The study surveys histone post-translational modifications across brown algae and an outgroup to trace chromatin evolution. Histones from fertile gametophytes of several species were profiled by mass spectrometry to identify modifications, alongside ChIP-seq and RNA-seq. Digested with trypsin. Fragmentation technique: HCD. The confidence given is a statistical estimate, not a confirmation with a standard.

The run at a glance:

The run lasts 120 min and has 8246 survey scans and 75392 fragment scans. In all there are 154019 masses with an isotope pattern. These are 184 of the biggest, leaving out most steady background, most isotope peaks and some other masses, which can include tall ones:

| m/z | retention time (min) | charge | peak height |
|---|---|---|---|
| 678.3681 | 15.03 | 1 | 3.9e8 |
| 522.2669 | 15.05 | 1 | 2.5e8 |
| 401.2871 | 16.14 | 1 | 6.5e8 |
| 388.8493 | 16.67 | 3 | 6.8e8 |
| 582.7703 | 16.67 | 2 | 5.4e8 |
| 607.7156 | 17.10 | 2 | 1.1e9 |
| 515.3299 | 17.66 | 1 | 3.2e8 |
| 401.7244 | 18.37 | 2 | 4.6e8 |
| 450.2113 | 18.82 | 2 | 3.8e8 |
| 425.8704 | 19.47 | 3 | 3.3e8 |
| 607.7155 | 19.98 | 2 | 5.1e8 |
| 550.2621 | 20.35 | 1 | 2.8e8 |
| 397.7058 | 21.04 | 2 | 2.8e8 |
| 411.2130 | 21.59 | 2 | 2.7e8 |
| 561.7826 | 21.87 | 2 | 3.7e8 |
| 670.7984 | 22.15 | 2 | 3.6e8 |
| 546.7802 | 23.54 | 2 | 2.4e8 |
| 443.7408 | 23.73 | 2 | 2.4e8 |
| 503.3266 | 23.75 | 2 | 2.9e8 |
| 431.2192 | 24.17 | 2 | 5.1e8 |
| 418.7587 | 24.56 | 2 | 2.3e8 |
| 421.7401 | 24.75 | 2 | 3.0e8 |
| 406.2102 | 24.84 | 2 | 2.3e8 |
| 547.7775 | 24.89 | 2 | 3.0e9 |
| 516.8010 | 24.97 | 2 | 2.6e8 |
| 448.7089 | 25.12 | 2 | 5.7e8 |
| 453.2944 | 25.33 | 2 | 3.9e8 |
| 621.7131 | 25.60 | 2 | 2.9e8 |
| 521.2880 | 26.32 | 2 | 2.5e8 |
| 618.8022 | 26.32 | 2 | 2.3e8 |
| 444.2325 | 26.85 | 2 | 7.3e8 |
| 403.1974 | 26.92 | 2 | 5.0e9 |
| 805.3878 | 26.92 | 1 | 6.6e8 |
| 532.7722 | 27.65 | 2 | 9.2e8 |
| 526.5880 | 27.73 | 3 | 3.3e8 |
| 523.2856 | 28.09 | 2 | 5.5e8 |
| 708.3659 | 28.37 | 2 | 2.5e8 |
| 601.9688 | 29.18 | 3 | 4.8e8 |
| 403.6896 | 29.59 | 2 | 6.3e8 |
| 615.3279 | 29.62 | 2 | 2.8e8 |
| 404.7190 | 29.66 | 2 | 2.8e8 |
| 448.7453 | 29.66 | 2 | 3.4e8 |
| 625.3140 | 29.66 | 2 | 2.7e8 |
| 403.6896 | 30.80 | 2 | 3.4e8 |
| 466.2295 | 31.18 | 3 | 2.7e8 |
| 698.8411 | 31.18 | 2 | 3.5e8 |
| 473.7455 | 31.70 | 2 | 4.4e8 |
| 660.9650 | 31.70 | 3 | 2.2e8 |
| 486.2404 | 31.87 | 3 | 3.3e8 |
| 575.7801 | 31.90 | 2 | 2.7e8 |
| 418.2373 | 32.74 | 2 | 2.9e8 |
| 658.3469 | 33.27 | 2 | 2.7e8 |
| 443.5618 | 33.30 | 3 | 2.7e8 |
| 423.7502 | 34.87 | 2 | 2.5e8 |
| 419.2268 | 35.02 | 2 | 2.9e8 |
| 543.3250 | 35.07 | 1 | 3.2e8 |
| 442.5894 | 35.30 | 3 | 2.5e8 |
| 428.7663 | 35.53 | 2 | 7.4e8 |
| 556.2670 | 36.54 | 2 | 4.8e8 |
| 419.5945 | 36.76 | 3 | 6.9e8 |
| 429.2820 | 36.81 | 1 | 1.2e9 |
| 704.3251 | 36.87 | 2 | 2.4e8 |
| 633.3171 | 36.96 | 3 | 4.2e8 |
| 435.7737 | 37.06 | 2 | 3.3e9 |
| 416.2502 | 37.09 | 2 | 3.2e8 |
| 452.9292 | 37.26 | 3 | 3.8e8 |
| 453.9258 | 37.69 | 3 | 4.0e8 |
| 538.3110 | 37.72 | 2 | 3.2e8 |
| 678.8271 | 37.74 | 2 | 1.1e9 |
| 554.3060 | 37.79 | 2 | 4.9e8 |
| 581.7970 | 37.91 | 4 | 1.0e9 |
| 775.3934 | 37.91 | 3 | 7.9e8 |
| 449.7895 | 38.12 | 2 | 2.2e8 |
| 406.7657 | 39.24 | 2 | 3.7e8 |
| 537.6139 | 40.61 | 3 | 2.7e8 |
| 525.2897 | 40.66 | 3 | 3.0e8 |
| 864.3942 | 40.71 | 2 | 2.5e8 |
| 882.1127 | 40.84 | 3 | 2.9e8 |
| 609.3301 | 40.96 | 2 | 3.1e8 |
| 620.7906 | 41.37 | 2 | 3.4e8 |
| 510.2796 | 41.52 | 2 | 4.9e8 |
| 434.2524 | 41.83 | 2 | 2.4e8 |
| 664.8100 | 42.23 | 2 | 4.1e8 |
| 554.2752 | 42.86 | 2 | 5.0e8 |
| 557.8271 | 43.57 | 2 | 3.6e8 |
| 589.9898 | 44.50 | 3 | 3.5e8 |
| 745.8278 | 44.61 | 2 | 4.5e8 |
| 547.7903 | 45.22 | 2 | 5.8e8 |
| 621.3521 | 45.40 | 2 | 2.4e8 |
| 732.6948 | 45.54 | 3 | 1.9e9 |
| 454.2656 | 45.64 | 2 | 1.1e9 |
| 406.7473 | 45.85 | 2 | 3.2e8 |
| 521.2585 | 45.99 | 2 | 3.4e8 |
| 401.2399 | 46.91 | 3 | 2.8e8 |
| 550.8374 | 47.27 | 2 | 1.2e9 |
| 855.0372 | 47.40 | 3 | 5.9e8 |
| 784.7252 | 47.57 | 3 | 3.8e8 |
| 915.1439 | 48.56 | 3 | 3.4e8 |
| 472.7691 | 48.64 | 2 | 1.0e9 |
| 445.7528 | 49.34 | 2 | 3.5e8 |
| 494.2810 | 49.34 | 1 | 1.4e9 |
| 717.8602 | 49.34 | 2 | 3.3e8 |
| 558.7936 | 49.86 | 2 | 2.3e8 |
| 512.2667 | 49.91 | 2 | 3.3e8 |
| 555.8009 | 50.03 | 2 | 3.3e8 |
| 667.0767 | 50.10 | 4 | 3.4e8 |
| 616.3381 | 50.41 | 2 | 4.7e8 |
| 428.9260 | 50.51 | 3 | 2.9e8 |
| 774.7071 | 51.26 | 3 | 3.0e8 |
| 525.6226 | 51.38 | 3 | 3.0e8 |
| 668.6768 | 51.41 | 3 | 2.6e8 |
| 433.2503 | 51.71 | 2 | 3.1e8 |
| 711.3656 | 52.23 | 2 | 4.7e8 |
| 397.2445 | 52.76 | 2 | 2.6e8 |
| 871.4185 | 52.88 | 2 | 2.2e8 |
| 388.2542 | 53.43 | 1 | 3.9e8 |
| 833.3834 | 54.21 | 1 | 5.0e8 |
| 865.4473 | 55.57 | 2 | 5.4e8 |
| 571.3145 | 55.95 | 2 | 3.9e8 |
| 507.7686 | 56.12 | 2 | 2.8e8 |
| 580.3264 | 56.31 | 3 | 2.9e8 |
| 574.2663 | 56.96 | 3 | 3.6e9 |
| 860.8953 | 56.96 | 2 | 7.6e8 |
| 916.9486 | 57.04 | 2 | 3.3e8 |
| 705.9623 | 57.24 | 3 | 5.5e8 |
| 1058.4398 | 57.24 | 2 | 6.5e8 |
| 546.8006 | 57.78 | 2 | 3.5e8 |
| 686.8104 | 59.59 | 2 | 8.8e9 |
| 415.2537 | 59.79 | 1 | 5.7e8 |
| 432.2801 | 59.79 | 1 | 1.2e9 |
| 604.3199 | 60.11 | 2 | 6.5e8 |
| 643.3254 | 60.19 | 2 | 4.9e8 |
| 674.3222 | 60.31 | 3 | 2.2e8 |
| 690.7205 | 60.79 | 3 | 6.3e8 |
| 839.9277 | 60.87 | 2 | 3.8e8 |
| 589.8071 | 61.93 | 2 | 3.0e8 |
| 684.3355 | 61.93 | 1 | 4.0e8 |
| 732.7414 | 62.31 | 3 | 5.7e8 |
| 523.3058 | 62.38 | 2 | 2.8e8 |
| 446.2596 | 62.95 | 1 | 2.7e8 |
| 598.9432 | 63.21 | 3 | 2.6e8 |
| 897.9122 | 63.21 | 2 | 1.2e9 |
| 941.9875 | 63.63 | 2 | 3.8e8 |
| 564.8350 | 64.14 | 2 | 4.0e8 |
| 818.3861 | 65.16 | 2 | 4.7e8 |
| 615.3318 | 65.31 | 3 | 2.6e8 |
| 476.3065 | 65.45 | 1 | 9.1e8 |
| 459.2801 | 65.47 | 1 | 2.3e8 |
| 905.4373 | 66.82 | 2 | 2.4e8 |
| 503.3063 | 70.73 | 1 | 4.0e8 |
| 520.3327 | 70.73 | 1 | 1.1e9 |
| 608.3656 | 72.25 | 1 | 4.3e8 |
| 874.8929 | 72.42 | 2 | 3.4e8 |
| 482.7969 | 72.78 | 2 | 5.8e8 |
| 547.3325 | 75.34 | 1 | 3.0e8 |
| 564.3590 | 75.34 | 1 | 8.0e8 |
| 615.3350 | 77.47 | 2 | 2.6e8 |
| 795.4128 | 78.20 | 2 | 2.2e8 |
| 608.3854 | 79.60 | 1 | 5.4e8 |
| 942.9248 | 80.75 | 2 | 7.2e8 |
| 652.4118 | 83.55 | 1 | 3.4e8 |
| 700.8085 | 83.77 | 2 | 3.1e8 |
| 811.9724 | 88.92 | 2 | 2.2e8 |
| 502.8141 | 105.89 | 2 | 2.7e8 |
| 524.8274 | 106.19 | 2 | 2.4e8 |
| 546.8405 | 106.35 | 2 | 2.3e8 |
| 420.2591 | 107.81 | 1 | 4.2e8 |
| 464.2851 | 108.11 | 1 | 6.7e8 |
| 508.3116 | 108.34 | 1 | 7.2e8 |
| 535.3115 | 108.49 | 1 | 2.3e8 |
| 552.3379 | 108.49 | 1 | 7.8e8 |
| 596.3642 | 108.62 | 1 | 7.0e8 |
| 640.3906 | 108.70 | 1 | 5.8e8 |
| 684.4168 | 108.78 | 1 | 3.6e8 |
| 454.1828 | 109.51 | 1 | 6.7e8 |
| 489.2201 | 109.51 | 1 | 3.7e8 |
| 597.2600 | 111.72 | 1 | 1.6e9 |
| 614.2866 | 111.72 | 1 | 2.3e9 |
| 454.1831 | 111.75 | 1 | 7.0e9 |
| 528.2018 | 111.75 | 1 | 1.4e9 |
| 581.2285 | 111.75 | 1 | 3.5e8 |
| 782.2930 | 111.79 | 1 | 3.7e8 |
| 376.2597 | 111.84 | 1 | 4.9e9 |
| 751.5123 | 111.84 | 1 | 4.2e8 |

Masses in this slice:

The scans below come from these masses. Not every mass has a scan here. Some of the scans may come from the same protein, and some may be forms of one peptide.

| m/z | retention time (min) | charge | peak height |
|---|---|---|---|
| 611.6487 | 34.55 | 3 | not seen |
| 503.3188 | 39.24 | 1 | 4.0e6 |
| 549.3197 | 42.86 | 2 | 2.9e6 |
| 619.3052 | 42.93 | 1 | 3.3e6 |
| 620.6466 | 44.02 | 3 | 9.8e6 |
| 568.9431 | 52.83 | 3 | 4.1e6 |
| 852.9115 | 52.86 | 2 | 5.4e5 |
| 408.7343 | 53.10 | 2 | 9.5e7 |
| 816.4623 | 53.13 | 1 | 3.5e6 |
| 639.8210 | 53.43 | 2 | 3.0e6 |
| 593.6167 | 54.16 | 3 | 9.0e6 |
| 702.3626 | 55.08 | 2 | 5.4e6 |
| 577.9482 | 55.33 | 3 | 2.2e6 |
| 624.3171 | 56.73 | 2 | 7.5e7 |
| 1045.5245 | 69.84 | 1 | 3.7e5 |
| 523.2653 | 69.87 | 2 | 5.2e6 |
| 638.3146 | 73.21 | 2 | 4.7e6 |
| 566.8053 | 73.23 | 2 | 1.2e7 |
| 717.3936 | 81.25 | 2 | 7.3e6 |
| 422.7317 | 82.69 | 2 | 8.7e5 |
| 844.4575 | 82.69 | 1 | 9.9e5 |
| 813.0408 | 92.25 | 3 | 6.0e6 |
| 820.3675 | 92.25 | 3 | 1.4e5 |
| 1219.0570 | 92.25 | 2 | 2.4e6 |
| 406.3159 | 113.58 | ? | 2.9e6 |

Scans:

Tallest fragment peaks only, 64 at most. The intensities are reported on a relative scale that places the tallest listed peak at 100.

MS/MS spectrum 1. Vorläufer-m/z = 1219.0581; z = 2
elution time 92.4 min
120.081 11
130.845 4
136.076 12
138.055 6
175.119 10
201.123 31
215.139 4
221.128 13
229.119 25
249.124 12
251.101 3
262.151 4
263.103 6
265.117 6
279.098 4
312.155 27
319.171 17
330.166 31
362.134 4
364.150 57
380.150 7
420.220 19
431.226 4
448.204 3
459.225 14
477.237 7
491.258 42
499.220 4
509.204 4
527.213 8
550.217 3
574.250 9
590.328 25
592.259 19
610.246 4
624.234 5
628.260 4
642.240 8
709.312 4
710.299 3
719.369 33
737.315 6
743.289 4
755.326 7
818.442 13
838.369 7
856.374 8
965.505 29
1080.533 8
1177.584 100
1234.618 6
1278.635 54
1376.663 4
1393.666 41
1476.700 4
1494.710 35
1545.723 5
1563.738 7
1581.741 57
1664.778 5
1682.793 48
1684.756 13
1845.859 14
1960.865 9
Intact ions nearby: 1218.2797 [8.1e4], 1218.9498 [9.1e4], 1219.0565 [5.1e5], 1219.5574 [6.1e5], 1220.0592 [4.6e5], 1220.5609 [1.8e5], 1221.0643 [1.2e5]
Assignment: DITFDYTSTDTPDFVEVATGSR (confidence 0.99)
Marked peaks:
  120.08 imm F
  136.08 imm Y
  175.12 y1
  201.12 a2
  215.14 int IT
  221.13 int TF-CO
  229.12 b2
  249.12 int TF
  251.10 int DY-CO
  262.15 y2
  263.10 int FD
  265.12 int YT
  279.10 int DY
  312.16 b3-H2O
  319.17 y3
  330.17 b3
  364.15 int TFD
  420.22 y4
  459.23 b4-H2O
  477.24 b4
  491.26 y5
  527.21 int TFDY
  574.25 b5-H2O
  590.33 y6
  592.26 b5
  719.37 y7
  737.32 b6-H2O
  755.33 b6
  818.44 y8
  838.37 b7-H2O
  856.37 b7
  965.51 y9
  1080.53 y10
  1177.58 y11
  1278.64 y12
  1393.67 y13
  1476.70 y14-H2O
  1494.71 y14
  1563.74 y15-H2O
  1581.74 y15
  1664.78 y16-H2O
  1682.79 y16
  1845.86 y17
  1960.87 y18

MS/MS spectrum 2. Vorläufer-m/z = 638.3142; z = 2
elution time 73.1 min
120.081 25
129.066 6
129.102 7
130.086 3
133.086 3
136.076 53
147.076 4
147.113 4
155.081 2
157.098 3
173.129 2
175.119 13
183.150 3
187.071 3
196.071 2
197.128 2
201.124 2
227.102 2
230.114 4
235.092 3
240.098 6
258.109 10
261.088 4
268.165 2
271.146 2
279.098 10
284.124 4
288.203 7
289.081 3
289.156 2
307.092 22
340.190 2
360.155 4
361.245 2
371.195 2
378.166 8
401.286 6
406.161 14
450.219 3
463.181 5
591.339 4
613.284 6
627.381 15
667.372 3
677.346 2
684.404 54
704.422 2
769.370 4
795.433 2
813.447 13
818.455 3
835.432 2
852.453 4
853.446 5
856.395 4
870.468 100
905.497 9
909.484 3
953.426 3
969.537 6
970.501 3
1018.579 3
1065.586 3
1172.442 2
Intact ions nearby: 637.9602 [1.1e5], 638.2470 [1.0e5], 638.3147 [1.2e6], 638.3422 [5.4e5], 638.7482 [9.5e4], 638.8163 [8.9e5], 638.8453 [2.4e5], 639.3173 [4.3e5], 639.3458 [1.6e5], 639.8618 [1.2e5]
Assignment: [Formyl]-DYVGEGPEILR (confidence 0.85)
Marked peaks:
  129.10 int VG-CO
  136.08 imm Y
  155.08 int GP
  157.10 int VG
  175.12 y1
  187.07 int GE
  227.10 int PE
  279.10 a2
  284.12 int EGP
  288.20 y2
  289.08 b2-H2O
  307.09 b2
  378.17 a3
  401.29 y3
  406.16 b3
  463.18 b4
  627.38 y5
  667.37 y6-NH3
  684.40 y6
  795.43 y7-H2O
  813.45 y7
  852.45 y8-H2O
  853.45 y8-NH3
  870.47 y8
  969.54 y9

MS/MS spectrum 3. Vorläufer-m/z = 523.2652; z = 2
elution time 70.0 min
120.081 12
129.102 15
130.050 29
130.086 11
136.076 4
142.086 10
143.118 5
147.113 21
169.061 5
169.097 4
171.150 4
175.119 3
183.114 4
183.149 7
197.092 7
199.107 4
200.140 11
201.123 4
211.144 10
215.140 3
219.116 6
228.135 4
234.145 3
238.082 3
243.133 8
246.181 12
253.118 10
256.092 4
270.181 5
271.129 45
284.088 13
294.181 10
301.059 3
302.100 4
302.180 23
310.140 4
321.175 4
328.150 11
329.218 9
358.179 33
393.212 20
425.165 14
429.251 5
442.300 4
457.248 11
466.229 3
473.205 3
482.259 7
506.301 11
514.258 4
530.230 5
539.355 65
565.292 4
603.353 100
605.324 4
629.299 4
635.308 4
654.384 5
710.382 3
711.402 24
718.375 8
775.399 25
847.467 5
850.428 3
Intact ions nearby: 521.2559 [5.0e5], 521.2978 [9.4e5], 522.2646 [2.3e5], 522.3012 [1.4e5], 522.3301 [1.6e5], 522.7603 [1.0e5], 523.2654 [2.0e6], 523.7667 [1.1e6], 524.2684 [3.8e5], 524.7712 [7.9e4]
Assignment: [Formyl]-LEGDPLM[Oxidation]VK (confidence 0.85)
Marked peaks:
  129.10 y1-H2O
  130.09 y1-NH3
  142.09 b1
  147.11 y1
  183.15 int PL-CO
  211.14 int PL
  243.13 a2
  246.18 y2
  253.12 b2-H2O
  270.18 y5-CH4SO++
  271.13 b2
  284.09 int EGD-H2O
  302.10 int EGD
  302.18 y5++
  310.14 b3-H2O
  328.15 b3
  329.22 y3-CH4SO
  358.18 int PLM[Oxidation]
  393.21 y3
  425.17 b4-H2O
  442.30 y4-CH4SO
  457.25 int PLM[Oxidation]V
  473.21 int DPLM[Oxidation]
  506.30 y4
  514.26 precursor-H2O++
  539.36 y5-CH4SO
  603.35 y5
  635.31 b6-H2O
  654.38 y6-CH4SO
  711.40 y7-CH4SO
  718.38 y6
  775.40 y7

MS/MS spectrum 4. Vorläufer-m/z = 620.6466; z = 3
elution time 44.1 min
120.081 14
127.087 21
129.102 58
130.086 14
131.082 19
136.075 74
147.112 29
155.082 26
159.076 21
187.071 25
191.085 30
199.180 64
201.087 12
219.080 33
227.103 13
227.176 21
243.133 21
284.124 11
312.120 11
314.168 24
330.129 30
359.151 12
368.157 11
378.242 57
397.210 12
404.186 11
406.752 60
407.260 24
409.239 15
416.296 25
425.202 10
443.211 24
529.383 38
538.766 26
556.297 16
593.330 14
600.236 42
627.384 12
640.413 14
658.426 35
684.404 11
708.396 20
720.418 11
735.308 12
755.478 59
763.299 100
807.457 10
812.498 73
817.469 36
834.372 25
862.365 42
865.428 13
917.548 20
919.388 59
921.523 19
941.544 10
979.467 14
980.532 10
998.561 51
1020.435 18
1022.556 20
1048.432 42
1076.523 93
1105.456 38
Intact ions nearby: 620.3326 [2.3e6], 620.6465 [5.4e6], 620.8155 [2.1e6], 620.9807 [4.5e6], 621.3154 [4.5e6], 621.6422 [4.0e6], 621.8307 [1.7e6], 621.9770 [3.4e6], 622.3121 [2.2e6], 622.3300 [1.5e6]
Assignment: [Formyl]-NEGRDYVGEGPEILRK (confidence 0.80)
Marked peaks:
  127.09 int GP-CO
  129.10 y1-H2O
  130.09 y1-NH3
  136.08 imm Y
  147.11 y1
  155.08 int GP
  159.08 int EG-CO
  187.07 int EG
  199.18 int IL-CO
  227.10 int PE
  227.18 int IL
  243.13 int EI
  284.12 int EGP
  378.24 y6++
  397.21 int GPEI
  406.75 y7++
  416.30 y3
  529.38 y4
  600.24 b5
  640.41 y5-H2O
  658.43 y5
  735.31 a6
  755.48 y6
  763.30 b6
  812.50 y7
  834.37 a7
  862.37 b7
  919.39 b8
  941.54 y8
  998.56 y9
  1020.44 a9
  1048.43 b9
  1105.46 b10

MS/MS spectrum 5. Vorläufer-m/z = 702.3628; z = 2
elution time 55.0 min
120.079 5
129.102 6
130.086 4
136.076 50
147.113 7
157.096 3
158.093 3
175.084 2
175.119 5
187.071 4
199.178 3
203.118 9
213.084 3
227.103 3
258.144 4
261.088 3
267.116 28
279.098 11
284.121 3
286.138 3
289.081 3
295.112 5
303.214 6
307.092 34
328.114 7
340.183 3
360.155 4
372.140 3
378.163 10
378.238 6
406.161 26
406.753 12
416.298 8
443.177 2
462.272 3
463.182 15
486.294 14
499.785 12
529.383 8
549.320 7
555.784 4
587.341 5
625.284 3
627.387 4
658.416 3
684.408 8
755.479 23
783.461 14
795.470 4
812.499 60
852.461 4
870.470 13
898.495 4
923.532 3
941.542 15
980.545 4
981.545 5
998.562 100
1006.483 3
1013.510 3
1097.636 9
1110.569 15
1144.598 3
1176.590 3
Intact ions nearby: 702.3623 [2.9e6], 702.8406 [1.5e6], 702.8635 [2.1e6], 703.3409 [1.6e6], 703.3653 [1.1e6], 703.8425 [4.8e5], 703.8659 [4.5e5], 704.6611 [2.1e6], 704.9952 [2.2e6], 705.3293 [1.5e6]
Against scan 2, this peptide measures about 128.10 Da heavier. The peaks in common include that scan's b2, b3 and b4. Moved by the same mass: that scan's y1 to 303.21 (y2 here), y2 to 416.30 (y3 here), y3 to 529.38 (y4 here), y5 to 755.48 (y6 here), y6 to 812.50 (y7 here).
Assignment: [Formyl]-DYVGEGPEILRK (confidence 0.85)
Marked peaks:
  129.10 y1-H2O
  130.09 y1-NH3
  136.08 imm Y
  147.11 y1
  157.10 int VG
  187.07 int GE
  227.10 int PE
  279.10 a2
  284.12 int EGP
  286.14 int VGE
  289.08 b2-H2O
  303.21 y2
  307.09 b2
  378.16 a3
  378.24 y6++
  406.16 b3
  406.75 y7++
  416.30 y3
  462.27 y8-H2O++
  463.18 b4
  499.79 y9++
  529.38 y4
  549.32 y10++
  755.48 y6
  795.47 y7-NH3
  812.50 y7
  923.53 y8-H2O
  941.54 y8
  980.55 y9-H2O
  981.55 y9-NH3
  998.56 y9
  1097.64 y10

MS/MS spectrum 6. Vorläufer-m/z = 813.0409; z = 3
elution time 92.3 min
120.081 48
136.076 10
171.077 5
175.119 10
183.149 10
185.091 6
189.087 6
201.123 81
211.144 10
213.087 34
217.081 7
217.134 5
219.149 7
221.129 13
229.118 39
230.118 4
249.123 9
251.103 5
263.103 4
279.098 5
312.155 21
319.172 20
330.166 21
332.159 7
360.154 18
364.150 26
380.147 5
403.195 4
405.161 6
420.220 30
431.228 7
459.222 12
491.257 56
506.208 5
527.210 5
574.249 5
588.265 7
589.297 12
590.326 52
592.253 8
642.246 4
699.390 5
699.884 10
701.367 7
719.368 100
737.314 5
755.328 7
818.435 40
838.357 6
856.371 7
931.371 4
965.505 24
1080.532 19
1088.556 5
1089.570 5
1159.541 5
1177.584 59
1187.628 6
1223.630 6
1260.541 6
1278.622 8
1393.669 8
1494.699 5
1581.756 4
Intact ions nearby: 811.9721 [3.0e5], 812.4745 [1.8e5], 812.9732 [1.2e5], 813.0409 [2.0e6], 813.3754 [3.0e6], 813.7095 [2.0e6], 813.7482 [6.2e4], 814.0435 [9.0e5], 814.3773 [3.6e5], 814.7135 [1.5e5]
The same neutral mass as scan 1, at another charge and at about the same time. The peaks in common include that scan's y7, y8, y9, y10, y11, y12, y13 and y14.
Assignment: DITFDYTSTDTPDFVEVATGSR (confidence 0.99)
Marked peaks:
  120.08 imm F
  136.08 imm Y
  171.08 int TS-H2O
  175.12 y1
  185.09 int PD-CO
  189.09 int TS
  201.12 a2
  213.09 int PD
  217.08 int TD
  221.13 int TF-CO
  229.12 b2
  230.12 b2 isotope
  249.12 int TF
  251.10 int DY-CO
  263.10 int FD
  279.10 int DY
  312.16 b3-H2O
  319.17 y3
  330.17 b3
  360.15 int PDF
  364.15 int TFD
  380.15 int DYT
  403.20 y4-NH3
  405.16 int TSTD
  420.22 y4
  459.22 b4-H2O
  491.26 y5
  527.21 int TFDY
  574.25 b5-H2O
  588.27 int PDFVE
  589.30 y11++
  590.33 y6
  719.37 y7
  737.31 b6-H2O
  755.33 b6
  818.44 y8
  838.36 b7-H2O
  856.37 b7
  965.51 y9
  1080.53 y10
  1177.58 y11
  1278.62 y12
  1393.67 y13
  1494.70 y14

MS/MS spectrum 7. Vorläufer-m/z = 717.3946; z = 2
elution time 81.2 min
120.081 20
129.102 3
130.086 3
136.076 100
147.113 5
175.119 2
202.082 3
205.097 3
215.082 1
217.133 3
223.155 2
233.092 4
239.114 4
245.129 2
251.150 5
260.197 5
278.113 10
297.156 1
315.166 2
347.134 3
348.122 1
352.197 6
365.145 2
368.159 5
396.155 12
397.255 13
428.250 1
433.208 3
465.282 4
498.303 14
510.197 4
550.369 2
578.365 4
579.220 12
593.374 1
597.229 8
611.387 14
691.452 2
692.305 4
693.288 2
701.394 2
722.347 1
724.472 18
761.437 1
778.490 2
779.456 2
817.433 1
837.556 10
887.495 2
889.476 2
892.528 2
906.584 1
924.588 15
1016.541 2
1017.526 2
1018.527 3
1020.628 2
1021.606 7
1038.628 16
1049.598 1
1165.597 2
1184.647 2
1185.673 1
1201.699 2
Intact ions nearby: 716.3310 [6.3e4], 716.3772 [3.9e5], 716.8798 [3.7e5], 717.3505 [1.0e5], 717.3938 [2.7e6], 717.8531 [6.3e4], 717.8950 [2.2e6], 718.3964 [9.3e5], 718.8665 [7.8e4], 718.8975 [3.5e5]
Assignment: [Formyl]-GFYNSLLLTHLK (confidence 0.90)
Marked peaks:
  120.08 imm F
  129.10 y1-H2O
  130.09 y1-NH3
  136.08 imm Y
  147.11 y1
  202.08 int NS
  205.10 a2
  215.08 b2-H2O
  223.16 int HL-CO
  233.09 b2
  239.11 int TH
  251.15 int HL
  260.20 y2
  278.11 int YN
  297.16 int NSL-H2O
  315.17 int NSL
  347.13 int YNS-H2O
  352.20 int LTH
  365.15 int YNS
  368.16 a3
  396.16 b3
  397.26 y3
  428.25 int NSLL
  465.28 int LLTH
  498.30 y4
  510.20 b4
  579.22 b5-H2O
  593.37 y5-H2O
  597.23 b5
  611.39 y5
  692.31 b6-H2O
  693.29 b6-NH3
  724.47 y6
  837.56 y7
  906.58 y8-H2O
  924.59 y8
  1020.63 y9-H2O
  1021.61 y9-NH3
  1038.63 y9
  1201.70 y10

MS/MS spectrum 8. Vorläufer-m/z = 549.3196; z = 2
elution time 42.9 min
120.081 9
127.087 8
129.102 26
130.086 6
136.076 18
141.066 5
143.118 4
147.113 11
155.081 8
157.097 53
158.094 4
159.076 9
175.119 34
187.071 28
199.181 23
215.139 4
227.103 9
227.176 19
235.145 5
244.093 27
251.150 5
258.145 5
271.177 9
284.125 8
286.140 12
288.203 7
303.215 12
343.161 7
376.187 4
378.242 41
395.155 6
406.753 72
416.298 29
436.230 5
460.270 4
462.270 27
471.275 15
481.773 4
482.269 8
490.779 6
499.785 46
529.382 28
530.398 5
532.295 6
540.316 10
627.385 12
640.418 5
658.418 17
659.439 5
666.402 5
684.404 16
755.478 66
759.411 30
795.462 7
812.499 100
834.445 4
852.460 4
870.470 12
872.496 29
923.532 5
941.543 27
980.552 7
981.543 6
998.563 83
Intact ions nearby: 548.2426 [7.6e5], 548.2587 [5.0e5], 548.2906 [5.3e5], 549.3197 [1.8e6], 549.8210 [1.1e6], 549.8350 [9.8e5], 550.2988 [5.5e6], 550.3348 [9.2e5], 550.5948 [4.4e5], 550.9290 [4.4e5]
Relative to scan 5, this peptide measures about 306.09 Da lighter. Shared peaks include scan 5's y4, y6, y6++, y7, y7++, y8, y9 and y9++. Shifted by that mass: that scan's b4 to 157.10 (b2 here).
Assignment: VGEGPEILRK (confidence 0.99)
Marked peaks:
  127.09 int GP-CO
  129.10 a2
  130.09 y1-NH3
  147.11 y1
  155.08 int GP
  157.10 b2
  159.08 int GE-CO
  187.07 int GE
  199.18 int IL-CO
  227.10 int PE
  227.18 int IL
  244.09 int GEG
  258.15 a3
  284.13 int EGP
  286.14 b3
  303.22 y2
  343.16 b4
  378.24 y6++
  406.75 y7++
  416.30 y3
  462.27 y8-H2O++
  471.28 y8++
  490.78 y9-H2O++
  499.79 y9++
  529.38 y4
  540.32 precursor-H2O++
  640.42 y5-H2O
  755.48 y6
  812.50 y7
  923.53 y8-H2O
  941.54 y8
  980.55 y9-H2O
  981.54 y9-NH3
  998.56 y9

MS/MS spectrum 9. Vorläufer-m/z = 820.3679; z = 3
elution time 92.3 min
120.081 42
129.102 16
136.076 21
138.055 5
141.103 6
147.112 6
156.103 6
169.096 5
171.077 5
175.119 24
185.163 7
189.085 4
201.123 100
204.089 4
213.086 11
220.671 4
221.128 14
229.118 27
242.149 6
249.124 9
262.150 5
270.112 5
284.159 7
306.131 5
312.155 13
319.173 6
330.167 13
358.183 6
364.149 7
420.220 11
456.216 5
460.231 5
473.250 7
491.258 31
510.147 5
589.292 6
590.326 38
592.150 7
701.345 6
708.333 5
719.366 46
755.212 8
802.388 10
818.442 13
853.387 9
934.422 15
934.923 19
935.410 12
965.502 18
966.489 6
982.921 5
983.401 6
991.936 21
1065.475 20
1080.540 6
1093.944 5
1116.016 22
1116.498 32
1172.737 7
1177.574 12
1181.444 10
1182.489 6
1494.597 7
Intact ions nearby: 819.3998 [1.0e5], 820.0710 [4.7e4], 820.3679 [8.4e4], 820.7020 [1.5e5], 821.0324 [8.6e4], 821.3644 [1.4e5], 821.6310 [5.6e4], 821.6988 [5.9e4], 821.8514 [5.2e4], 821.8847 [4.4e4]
Compared with scan 1, the neutral mass is about 21.98 Da heavier. Shared peaks include scan 1's y4, y5, y6, y7, y8, y9, y10 and y11.
Assignment: DITFDYTSTDTPDFVEVATGSR + a sodium ion in place of a proton (+21.982 Da) (site open) (confidence 0.90)
Marked peaks:
  120.08 imm F
  136.08 imm Y
  171.08 int TS-H2O
  175.12 y1
  189.09 int TS
  201.12 a2
  213.09 int PD
  221.13 int TF-CO
  229.12 b2
  249.12 int TF
  262.15 y2
  312.16 b3-H2O
  319.17 y3
  330.17 b3
  364.15 int TFD
  420.22 y4
  473.25 y5-H2O
  491.26 y5
  589.29 y11++
  590.33 y6
  701.35 y7-H2O
  708.33 y13++
  719.37 y7
  818.44 y8
  934.42 y17++
  934.92 y17++ isotope
  965.50 y9
  982.92 y18-H2O++
  983.40 y18-NH3++
  991.94 y18++
  1065.48 y19++
  1080.54 y10
  1177.57 y11
  1181.44 b10
  1494.60 b13

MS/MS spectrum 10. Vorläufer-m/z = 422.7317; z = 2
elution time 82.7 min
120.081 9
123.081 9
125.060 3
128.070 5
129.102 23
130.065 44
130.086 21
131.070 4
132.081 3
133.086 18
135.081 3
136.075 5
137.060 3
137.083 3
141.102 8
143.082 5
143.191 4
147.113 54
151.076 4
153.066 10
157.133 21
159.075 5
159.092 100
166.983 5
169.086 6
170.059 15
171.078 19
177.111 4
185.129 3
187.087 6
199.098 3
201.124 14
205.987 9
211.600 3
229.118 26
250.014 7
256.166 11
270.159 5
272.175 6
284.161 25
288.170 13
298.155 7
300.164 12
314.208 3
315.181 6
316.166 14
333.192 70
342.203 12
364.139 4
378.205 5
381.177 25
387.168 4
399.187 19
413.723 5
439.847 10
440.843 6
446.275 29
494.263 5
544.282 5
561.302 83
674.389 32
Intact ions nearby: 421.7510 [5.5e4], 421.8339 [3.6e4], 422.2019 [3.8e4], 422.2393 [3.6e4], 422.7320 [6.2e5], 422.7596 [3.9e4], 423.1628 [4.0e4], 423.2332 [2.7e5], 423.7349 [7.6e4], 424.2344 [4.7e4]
Assignment: [Formyl]-AALDLWK (confidence 0.85)
Marked peaks:
  129.10 y1-H2O
  130.09 y1-NH3
  143.08 a2
  147.11 y1
  153.07 b2-H2O
  157.13 int AL-CO
  159.09 imm W
  171.08 b2
  185.13 int AL
  201.12 int LD-CO
  229.12 int LD
  256.17 a3
  284.16 b3
  315.18 y2-H2O
  316.17 y2-NH3
  333.19 y2
  342.20 int LDL
  381.18 b4-H2O
  399.19 b4
  413.72 precursor-H2O++
  446.28 y3
  494.26 b5-H2O
  544.28 y4-NH3
  561.30 y4
  674.39 y5

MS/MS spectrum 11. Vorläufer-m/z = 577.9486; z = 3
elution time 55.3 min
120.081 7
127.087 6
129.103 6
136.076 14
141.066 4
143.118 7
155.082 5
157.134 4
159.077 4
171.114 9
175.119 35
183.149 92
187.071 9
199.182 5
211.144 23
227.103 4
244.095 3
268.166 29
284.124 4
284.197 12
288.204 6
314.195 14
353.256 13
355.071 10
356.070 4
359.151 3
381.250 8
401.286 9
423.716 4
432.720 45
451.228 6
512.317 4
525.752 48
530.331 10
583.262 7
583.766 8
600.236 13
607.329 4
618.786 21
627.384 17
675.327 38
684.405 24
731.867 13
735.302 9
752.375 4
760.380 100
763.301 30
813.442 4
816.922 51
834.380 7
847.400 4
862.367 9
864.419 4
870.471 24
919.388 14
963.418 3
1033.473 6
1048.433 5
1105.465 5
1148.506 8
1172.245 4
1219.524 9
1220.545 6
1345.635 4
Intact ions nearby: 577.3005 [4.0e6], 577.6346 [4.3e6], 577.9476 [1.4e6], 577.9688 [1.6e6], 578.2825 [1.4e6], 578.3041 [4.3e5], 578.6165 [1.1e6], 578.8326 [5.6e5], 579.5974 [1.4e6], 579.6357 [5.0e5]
Compared with scan 2, this peptide measures about 456.21 Da heavier. The peaks in common include scan 2's y1, y2, y3, y5, y6, y7 and y8. Moved by the same mass: that scan's b2 to 763.30 (b6 here), b3 to 862.37 (b7 here), b4 to 919.39 (b8 here).
Assignment: [Formyl]-NEGRDYVGEGPEILR (confidence 0.60)
Marked peaks:
  136.08 imm Y
  175.12 y1
  244.10 a2
  284.12 int EGP
  288.20 y2
  314.20 y5++
  401.29 y3
  512.32 y4-H2O
  530.33 y4
  600.24 b5
  627.38 y5
  684.41 y6
  735.30 a6
  763.30 b6
  813.44 y7
  834.38 a7
  862.37 b7
  870.47 y8
  919.39 b8
  1048.43 b9
  1105.47 b10

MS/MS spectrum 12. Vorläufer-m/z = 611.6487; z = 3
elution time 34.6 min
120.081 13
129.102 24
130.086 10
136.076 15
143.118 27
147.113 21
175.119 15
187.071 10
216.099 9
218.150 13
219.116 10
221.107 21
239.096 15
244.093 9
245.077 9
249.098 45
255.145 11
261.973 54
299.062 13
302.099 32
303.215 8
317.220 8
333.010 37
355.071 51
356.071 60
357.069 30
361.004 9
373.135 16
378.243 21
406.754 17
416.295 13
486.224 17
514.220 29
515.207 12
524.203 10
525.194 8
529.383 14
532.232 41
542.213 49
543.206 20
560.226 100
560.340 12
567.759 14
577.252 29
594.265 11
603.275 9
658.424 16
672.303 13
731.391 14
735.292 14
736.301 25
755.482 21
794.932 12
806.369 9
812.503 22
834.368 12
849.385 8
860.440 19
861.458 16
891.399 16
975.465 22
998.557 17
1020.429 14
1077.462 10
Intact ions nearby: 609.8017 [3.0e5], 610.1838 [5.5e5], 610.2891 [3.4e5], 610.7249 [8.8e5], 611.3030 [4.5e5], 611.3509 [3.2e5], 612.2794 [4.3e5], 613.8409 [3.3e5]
Assignment: NEGRDYVGEGPEILRK as its M+1 isotope (confidence 0.99)
Marked peaks:
  129.10 y1-H2O
  130.09 y1-NH3
  136.08 imm Y
  147.11 y1
  216.10 a2
  244.09 b2
  303.22 y2
  378.24 y6++
  406.75 y7++
  416.30 y3
  529.38 y4
  658.42 y5
  755.48 y6
  794.93 y14++
  812.50 y7
  834.37 b7
  891.40 b8
  998.56 y9
  1020.43 b9
  1077.46 b10

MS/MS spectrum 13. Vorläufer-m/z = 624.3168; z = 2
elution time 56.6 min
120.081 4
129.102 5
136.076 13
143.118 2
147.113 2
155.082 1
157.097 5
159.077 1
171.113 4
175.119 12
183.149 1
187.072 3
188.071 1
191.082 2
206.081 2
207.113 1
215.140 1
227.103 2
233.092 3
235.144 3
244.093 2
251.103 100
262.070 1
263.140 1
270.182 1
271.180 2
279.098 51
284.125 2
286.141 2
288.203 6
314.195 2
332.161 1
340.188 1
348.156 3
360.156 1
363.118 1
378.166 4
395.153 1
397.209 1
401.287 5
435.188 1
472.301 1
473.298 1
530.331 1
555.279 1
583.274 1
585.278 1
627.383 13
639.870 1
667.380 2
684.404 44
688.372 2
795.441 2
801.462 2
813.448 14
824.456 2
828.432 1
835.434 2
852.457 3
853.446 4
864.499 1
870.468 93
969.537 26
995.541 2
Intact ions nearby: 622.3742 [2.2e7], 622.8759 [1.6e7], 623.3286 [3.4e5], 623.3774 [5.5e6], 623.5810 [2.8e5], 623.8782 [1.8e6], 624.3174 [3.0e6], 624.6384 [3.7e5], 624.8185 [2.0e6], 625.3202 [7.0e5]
Relative to scan 2, the neutral mass is about 27.99 Da lighter. The peaks in common include scan 2's y1, y2, y3, y5, y6, y7, y8 and y9. Shifted by that mass: scan 2's b2 to 279.10, b3 to 378.17, b4 to 435.19.
Assignment: DYVGEGPEILR (confidence 0.99)
Marked peaks:
  129.10 int VG-CO
  136.08 imm Y
  155.08 int GP
  157.10 int VG
  159.08 int GE-CO
  175.12 y1
  187.07 int GE
  227.10 int PE
  235.14 int YV-CO
  244.09 int GEG
  251.10 a2
  263.14 int YV
  279.10 b2
  284.13 int EGP
  286.14 int VGE
  288.20 y2
  314.20 y5++
  340.19 int PEI
  360.16 b3-H2O
  378.17 b3
  397.21 int GPEI
  401.29 y3
  435.19 b4
  530.33 y4
  627.38 y5
  667.38 y6-NH3
  684.40 y6
  795.44 y7-H2O
  813.45 y7
  852.46 y8-H2O
  853.45 y8-NH3
  870.47 y8
  969.54 y9

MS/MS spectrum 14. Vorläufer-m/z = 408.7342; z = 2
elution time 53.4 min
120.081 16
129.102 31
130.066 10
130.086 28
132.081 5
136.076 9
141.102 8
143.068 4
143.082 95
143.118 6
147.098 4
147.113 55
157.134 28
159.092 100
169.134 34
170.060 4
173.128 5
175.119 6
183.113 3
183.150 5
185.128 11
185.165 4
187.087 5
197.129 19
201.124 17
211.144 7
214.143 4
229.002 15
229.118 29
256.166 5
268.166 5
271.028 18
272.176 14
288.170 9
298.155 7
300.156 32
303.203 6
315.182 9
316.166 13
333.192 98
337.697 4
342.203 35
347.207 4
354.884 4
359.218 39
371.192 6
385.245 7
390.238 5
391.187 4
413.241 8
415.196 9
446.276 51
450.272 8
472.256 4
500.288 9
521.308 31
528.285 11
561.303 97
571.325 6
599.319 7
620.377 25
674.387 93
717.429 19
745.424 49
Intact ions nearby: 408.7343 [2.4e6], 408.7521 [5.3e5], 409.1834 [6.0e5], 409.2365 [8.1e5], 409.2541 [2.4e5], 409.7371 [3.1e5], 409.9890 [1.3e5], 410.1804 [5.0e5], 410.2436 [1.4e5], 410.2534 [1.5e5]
Relative to scan 10, the neutral mass is about 28.00 Da lighter. Shared peaks include scan 10's y1, y2, y3, y4 and y5. Moved by the same mass: that scan's b2 to 143.08, b3 to 256.17, b4 to 371.19.
Assignment: AALDLWK (confidence 0.99)
Marked peaks:
  129.10 y1-H2O
  130.09 y1-NH3
  143.08 b2
  147.11 y1
  157.13 int AL-CO
  159.09 imm W
  185.13 int AL
  201.12 int LD-CO
  229.12 int LD
  256.17 b3
  300.16 int ALD
  315.18 y2-H2O
  316.17 y2-NH3
  333.19 y2
  337.70 y5++
  342.20 int LDL
  371.19 b4
  413.24 int ALDL
  415.20 int DLW
  446.28 y3
  528.29 int LDLW
  561.30 y4
  674.39 y5
  745.42 y6

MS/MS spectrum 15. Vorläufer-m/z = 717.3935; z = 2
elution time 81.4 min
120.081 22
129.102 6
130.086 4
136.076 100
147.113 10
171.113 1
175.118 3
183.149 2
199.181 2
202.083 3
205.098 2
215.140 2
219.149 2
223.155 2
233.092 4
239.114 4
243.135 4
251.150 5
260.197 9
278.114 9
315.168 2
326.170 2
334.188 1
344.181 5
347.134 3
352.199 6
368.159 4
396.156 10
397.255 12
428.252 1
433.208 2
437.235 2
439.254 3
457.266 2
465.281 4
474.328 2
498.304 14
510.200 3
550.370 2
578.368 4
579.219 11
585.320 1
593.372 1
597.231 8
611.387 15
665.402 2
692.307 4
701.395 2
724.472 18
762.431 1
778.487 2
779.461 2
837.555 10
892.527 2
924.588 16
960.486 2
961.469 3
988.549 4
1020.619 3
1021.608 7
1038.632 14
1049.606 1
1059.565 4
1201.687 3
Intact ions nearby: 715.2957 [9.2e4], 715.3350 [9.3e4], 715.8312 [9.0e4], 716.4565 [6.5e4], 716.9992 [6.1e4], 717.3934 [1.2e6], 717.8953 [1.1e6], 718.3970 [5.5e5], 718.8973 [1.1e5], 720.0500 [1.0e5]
The same precursor as scan 7 and at about the same time. Recurring here: that scan's y3, y4, y5, y6, y7, y8, y9 and y10.
Assignment: [Formyl]-GFYNSLLLTHLK (confidence 0.90)
Marked peaks:
  120.08 imm F
  129.10 y1-H2O
  130.09 y1-NH3
  136.08 imm Y
  147.11 y1
  202.08 int NS
  205.10 a2
  215.14 int LT
  223.16 int HL-CO
  233.09 b2
  239.11 int TH
  251.15 int HL
  260.20 y2
  278.11 int YN
  315.17 int NSL
  334.19 int LTH-H2O
  352.20 int LTH
  368.16 a3
  396.16 b3
  397.26 y3
  428.25 int NSLL
  465.28 int LLTH
  498.30 y4
  510.20 b4
  579.22 b5-H2O
  593.37 y5-H2O
  597.23 b5
  611.39 y5
  692.31 b6-H2O
  724.47 y6
  837.56 y7
  924.59 y8
  1020.62 y9-H2O
  1021.61 y9-NH3
  1038.63 y9
  1201.69 y10

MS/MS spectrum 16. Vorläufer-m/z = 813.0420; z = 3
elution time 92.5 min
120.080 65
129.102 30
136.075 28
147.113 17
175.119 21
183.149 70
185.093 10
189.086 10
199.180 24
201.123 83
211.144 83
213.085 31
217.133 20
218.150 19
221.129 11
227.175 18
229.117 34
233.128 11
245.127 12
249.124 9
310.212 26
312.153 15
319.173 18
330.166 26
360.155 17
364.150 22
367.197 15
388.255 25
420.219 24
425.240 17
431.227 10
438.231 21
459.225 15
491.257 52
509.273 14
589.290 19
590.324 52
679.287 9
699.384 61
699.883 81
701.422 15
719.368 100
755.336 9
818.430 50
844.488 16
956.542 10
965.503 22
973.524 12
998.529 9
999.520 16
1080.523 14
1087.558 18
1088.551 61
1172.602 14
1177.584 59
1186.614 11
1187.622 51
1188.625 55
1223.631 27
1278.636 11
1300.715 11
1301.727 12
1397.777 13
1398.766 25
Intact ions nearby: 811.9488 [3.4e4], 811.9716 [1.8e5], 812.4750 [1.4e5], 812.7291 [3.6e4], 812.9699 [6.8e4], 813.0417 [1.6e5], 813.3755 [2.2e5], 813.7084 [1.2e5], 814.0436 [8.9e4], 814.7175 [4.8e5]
Same neutral mass as scan 1, at another charge and at about the same time. Shared peaks include that scan's y5, y6, y7, y8, y9, y10, y11 and y12.
Assignment: DITFDYTSTDTPDFVEVATGSR (confidence 0.99)
Marked peaks:
  120.08 imm F
  136.08 imm Y
  175.12 y1
  185.09 int PD-CO
  189.09 int TS
  201.12 a2
  213.09 int PD
  221.13 int TF-CO
  229.12 b2
  245.13 y2-NH3
  249.12 int TF
  312.15 b3-H2O
  319.17 y3
  330.17 b3
  360.16 int PDF
  364.15 int TFD
  420.22 y4
  459.23 b4-H2O
  491.26 y5
  589.29 y11++
  590.32 y6
  719.37 y7
  818.43 y8
  965.50 y9
  1080.52 y10
  1177.58 y11
  1278.64 y12

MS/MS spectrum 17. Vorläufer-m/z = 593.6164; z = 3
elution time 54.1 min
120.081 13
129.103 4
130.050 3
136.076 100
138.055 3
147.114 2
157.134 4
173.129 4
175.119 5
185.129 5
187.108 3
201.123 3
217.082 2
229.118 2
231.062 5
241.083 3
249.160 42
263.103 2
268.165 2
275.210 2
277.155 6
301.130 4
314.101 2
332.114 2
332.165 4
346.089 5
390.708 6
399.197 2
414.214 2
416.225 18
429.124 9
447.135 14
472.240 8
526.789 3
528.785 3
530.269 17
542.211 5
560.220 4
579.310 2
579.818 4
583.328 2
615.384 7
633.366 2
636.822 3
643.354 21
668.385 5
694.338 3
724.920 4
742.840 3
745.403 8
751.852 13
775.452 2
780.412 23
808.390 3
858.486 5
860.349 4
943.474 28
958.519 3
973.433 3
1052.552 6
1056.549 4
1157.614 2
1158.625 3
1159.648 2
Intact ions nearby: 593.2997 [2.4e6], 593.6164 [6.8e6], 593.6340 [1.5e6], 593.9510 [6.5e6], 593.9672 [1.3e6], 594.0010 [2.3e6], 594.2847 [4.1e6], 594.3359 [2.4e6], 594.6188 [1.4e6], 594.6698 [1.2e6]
Assignment: YLDDN[Deamidated]TIYHLNPSGR (confidence 0.99)
Marked peaks:
  136.08 imm Y
  175.12 y1
  201.12 int LD-CO
  217.08 int N[Deamidated]T
  229.12 int LD
  231.06 int DD
  249.16 a2
  277.16 b2
  301.13 int YH
  346.09 int DDN[Deamidated]
  390.71 y7++
  399.20 y4-NH3
  414.21 int IYH
  416.23 y4
  447.14 int DDN[Deamidated]T
  472.24 y8++
  528.79 y9++
  530.27 y5
  579.31 y10++
  636.82 y11++
  643.35 y6
  694.34 y12++
  742.84 y13-H2O++
  751.85 y13++
  780.41 y7
  808.39 y14++
  943.47 y8
  1056.55 y9
  1157.61 y10
  1158.63 y10 isotope

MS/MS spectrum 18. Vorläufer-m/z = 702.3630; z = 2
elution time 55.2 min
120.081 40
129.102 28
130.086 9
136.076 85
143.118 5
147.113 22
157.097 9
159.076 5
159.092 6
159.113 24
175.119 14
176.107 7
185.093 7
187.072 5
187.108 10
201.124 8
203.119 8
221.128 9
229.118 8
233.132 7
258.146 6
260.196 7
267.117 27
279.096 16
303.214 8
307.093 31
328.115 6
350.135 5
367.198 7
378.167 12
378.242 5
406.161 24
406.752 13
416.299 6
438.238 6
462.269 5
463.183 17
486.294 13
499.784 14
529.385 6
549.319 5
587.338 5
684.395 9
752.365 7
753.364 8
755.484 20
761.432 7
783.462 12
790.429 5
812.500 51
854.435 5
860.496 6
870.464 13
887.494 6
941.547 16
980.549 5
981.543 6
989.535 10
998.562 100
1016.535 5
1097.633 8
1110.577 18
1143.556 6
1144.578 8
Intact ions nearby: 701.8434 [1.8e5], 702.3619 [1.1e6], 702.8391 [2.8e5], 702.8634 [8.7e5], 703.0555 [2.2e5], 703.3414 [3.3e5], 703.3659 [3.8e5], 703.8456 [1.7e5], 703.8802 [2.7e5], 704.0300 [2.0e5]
Same precursor as scan 5 and at about the same time. Recurring here: that scan's y6++, y7, y7++, y8, y9, y9++, y10 and y10++.
Assignment: [Formyl]-DYVGEGPEILRK (confidence 0.90)
Marked peaks:
  129.10 y1-H2O
  130.09 y1-NH3
  136.08 imm Y
  147.11 y1
  157.10 int VG
  159.08 int GE-CO
  187.07 int GE
  279.10 a2
  303.21 y2
  307.09 b2
  378.17 a3
  378.24 y6++
  406.16 b3
  406.75 y7++
  416.30 y3
  462.27 y8-H2O++
  463.18 b4
  499.78 y9++
  529.39 y4
  549.32 y10++
  755.48 y6
  812.50 y7
  941.55 y8
  980.55 y9-H2O
  981.54 y9-NH3
  998.56 y9
  1097.63 y10

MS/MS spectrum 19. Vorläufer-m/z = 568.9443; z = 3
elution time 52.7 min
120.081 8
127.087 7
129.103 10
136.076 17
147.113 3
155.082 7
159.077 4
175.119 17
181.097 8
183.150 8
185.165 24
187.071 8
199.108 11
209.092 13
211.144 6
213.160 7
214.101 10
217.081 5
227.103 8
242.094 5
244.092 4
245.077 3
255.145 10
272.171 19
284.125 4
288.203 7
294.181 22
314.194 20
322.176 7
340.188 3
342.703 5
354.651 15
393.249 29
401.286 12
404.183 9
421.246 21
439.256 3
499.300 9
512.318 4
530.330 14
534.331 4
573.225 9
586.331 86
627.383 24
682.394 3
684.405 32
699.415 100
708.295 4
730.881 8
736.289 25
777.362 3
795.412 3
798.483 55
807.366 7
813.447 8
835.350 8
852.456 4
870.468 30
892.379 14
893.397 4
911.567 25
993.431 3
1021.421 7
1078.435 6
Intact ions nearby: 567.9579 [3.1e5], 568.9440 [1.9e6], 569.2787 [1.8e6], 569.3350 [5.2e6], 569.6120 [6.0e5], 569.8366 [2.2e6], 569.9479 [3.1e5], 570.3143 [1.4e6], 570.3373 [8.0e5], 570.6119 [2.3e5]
Against scan 13, the neutral mass is about 457.19 Da heavier. The peaks in common include that scan's y2, y3, y4, y5, y5++, y6, y7 and y8. Moved by the same mass: scan 13's b2 to 736.29 (b6 here), b3 to 835.35 (b7 here), b4 to 892.38 (b8 here).
Assignment: N[Deamidated]EGRDYVGEGPEILR (confidence 0.99)
Marked peaks:
  136.08 imm Y
  175.12 y1
  217.08 a2
  244.09 int GEG
  245.08 b2
  284.13 int EGP
  288.20 y2
  314.19 y5++
  322.18 int PEI-H2O
  340.19 int PEI
  342.70 y6++
  401.29 y3
  512.32 y4-H2O
  530.33 y4
  573.23 b5
  627.38 y5
  684.41 y6
  708.30 a6
  730.88 y13++
  736.29 b6
  807.37 a7
  813.45 y7
  835.35 b7
  852.46 y8-H2O
  870.47 y8
  892.38 b8
  993.43 a9
  1021.42 b9
  1078.44 b10

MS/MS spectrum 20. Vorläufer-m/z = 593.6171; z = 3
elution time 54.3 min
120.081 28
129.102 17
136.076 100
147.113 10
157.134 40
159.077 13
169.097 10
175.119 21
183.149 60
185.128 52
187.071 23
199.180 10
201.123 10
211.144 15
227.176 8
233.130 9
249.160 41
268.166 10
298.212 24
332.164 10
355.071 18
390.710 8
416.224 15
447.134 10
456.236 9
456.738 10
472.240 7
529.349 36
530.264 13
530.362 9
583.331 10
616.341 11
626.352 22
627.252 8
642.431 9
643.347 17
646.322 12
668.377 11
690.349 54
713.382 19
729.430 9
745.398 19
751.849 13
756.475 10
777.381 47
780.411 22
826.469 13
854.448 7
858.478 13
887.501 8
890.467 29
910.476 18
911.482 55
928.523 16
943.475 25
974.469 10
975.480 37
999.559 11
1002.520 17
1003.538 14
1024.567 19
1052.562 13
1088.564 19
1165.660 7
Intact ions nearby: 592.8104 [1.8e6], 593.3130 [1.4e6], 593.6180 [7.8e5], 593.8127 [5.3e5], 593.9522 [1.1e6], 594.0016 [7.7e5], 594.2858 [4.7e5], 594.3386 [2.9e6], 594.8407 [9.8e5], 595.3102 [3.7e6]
Same precursor as scan 17 and at about the same time. The peaks in common include scan 17's y4, y5, y6, y7, y7++, y8, y8++ and y13++.
Assignment: YLDDN[Deamidated]TIYHLNPSGR (confidence 0.80)
Marked peaks:
  136.08 imm Y
  175.12 y1
  249.16 a2
  390.71 y7++
  416.22 y4
  447.13 int DDN[Deamidated]T
  472.24 y8++
  530.26 y5
  643.35 y6
  751.85 y13++
  780.41 y7
  943.48 y8

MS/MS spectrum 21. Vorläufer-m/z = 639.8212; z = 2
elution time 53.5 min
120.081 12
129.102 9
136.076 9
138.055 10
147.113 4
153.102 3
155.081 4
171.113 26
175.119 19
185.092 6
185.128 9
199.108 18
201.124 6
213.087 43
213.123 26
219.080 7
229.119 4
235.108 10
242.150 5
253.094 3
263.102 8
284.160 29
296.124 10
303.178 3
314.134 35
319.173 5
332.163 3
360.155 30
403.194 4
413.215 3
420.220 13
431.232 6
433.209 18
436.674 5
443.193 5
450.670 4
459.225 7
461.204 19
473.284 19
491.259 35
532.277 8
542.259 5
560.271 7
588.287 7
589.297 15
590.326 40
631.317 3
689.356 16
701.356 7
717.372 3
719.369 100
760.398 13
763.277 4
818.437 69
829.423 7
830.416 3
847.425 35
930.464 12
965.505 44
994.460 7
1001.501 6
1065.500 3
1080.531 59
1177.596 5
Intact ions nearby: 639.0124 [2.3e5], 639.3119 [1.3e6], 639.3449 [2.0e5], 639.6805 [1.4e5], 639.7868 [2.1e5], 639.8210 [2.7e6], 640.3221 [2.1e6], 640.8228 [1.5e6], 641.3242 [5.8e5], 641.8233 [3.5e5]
Relative to scan 6, this peptide measures about 1158.47 Da lighter. The peaks in common include scan 6's y4, y5, y6, y7, y8, y9, y10 and y11++.
Assignment: TPDFVEVATGSR (confidence 0.99)
Marked peaks:
  120.08 imm F
  171.11 a2
  175.12 y1
  185.09 int PD-CO
  199.11 b2
  201.12 int VE-CO
  213.09 int PD
  229.12 int VE
  235.11 int DF-CO
  263.10 int DF
  296.12 b3-H2O
  314.13 b3
  319.17 y3
  360.16 int PDF
  403.19 y4-NH3
  420.22 y4
  433.21 a4
  443.19 b4-H2O
  459.23 int PDFV
  461.20 b4
  491.26 y5
  532.28 a5
  542.26 b5-H2O
  560.27 b5
  589.30 y11++
  590.33 y6
  701.36 y7-H2O
  719.37 y7
  818.44 y8
  965.51 y9
  1080.53 y10

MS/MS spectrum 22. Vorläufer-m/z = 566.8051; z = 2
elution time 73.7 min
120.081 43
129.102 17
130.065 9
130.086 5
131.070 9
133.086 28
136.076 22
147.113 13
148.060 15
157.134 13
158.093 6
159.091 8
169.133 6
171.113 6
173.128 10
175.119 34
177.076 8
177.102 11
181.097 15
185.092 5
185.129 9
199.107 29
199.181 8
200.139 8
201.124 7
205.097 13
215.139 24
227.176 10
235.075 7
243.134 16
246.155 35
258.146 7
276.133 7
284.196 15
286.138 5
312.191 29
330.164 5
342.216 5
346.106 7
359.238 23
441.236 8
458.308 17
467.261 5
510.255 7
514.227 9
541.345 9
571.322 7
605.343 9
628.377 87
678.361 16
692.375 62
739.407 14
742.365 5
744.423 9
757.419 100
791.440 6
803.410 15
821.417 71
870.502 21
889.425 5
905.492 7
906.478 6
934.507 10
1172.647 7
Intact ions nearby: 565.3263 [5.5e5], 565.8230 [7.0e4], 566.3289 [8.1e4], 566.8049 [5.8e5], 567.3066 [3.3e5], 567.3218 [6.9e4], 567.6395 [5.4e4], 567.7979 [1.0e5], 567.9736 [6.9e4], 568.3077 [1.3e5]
Assignment: [Formyl]-VALESM[Oxidation]VLAR (confidence 0.90)
Marked peaks:
  158.09 y1-NH3
  171.11 a2
  175.12 y1
  181.10 b2-H2O
  199.11 b2
  246.16 y2
  284.20 a3
  312.19 b3
  330.16 int LES
  342.22 y3-NH3
  359.24 y3
  441.24 b4
  458.31 y4
  510.26 b5-H2O
  541.35 y5-CH4SO
  605.34 y5
  628.38 y6-CH4SO
  692.38 y6
  757.42 y7-CH4SO
  803.41 y7-H2O
  821.42 y7
  870.50 y8-CH4SO
  934.51 y8

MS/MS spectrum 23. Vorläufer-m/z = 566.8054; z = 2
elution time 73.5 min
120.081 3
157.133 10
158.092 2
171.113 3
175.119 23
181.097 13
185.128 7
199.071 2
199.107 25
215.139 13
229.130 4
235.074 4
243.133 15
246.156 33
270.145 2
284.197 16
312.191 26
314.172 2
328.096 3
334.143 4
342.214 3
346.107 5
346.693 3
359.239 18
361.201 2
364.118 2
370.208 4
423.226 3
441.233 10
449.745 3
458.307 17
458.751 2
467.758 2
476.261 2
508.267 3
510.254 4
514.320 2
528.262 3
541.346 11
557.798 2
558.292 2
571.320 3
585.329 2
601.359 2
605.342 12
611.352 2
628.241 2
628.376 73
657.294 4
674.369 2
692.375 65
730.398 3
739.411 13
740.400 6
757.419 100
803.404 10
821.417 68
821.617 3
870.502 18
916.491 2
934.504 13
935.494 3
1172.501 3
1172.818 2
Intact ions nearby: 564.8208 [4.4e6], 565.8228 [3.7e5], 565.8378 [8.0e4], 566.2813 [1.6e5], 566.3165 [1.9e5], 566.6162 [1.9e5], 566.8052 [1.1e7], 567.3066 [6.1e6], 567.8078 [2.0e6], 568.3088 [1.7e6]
The same precursor as scan 22 and at about the same time. The peaks in common include scan 22's y1, y2, y3, y4, y5, y6, y7 and y8.
Assignment: [Formyl]-VALESM[Oxidation]VLAR (confidence 0.85)
Marked peaks:
  157.13 int AL-CO
  158.09 y1-NH3
  171.11 a2
  175.12 y1
  181.10 b2-H2O
  185.13 int AL
  199.11 b2
  215.14 int LE-CO
  229.13 y2-NH3
  235.07 int SM[Oxidation]
  243.13 int LE
  246.16 y2
  284.20 a3
  312.19 b3
  314.17 int ALE
  334.14 int SM[Oxidation]V
  342.21 y3-NH3
  346.11 int ESM[Oxidation]-H2O
  346.69 y6++
  359.24 y3
  364.12 int ESM[Oxidation]
  423.23 b4-H2O
  441.23 b4
  458.31 y4
  458.75 y8-H2O++
  467.76 y8++
  510.25 b5-H2O
  528.26 b5
  541.35 y5-CH4SO
  557.80 precursor-H2O++
  558.29 precursor-NH3++
  605.34 y5
  628.38 y6-CH4SO
  657.29 b6-H2O
  674.37 y6-H2O
  692.38 y6
  757.42 y7-CH4SO
  803.40 y7-H2O
  821.42 y7
  870.50 y8-CH4SO
  916.49 y8-H2O
  934.50 y8

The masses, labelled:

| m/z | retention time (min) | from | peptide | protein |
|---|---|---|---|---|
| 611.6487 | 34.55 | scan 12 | NEGRDYVGEGPEILRK as its M+1 isotope | rbcL |
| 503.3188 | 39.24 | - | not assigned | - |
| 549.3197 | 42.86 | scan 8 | VGEGPEILRK | rbcL |
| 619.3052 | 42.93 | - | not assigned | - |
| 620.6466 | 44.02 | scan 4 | [Formyl]-NEGRDYVGEGPEILRK (uncertain) | rbcL, if the peptide is right |
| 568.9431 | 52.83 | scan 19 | N[Deamidated]EGRDYVGEGPEILR | rbcL |
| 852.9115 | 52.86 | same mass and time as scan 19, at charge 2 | N[Deamidated]EGRDYVGEGPEILR | rbcL |
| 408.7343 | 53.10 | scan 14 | AALDLWK | rbcL |
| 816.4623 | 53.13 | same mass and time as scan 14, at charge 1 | AALDLWK | rbcL |
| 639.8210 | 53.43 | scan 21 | TPDFVEVATGSR | rbcL |
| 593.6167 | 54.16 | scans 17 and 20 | YLDDN[Deamidated]TIYHLNPSGR | S-adenosylmethionine synthase (G0Z890) |
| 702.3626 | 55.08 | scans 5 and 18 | [Formyl]-DYVGEGPEILRK | rbcL |
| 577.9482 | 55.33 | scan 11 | [Formyl]-NEGRDYVGEGPEILR (uncertain) | rbcL, if the peptide is right |
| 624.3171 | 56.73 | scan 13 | DYVGEGPEILR | rbcL |
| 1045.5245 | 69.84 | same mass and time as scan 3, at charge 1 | [Formyl]-LEGDPLM[Oxidation]VK | rbcL |
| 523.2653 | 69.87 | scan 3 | [Formyl]-LEGDPLM[Oxidation]VK | rbcL |
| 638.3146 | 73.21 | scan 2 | [Formyl]-DYVGEGPEILR | rbcL |
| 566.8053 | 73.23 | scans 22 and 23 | [Formyl]-VALESM[Oxidation]VLAR | rbcL |
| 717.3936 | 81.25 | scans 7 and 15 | [Formyl]-GFYNSLLLTHLK | rbcL |
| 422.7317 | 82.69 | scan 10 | [Formyl]-AALDLWK | rbcL |
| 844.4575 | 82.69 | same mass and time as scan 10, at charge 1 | [Formyl]-AALDLWK | rbcL |
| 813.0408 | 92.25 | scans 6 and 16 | DITFDYTSTDTPDFVEVATGSR | rbcL |
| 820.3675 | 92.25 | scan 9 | DITFDYTSTDTPDFVEVATGSR with a sodium ion in place of a proton (+21.982 Da); the site is not settled | rbcL |
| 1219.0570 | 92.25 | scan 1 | DITFDYTSTDTPDFVEVATGSR | rbcL |
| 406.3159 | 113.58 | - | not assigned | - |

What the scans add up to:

- Scans 1, 2, 3, 5, 6, 7, 8, 9, 10, 12, 13, 14, 15, 16, 18, 19, 21, 22 and 23: 11 peptides of Ribulose bisphosphate carboxylase large chain (rbcL, A0A6B7IIP2, Scytosiphon promiscuus). These scans cover residues 338-358, 425-450 and 460-488 of its 488 residues. Scans 4 and 11 may belong here too.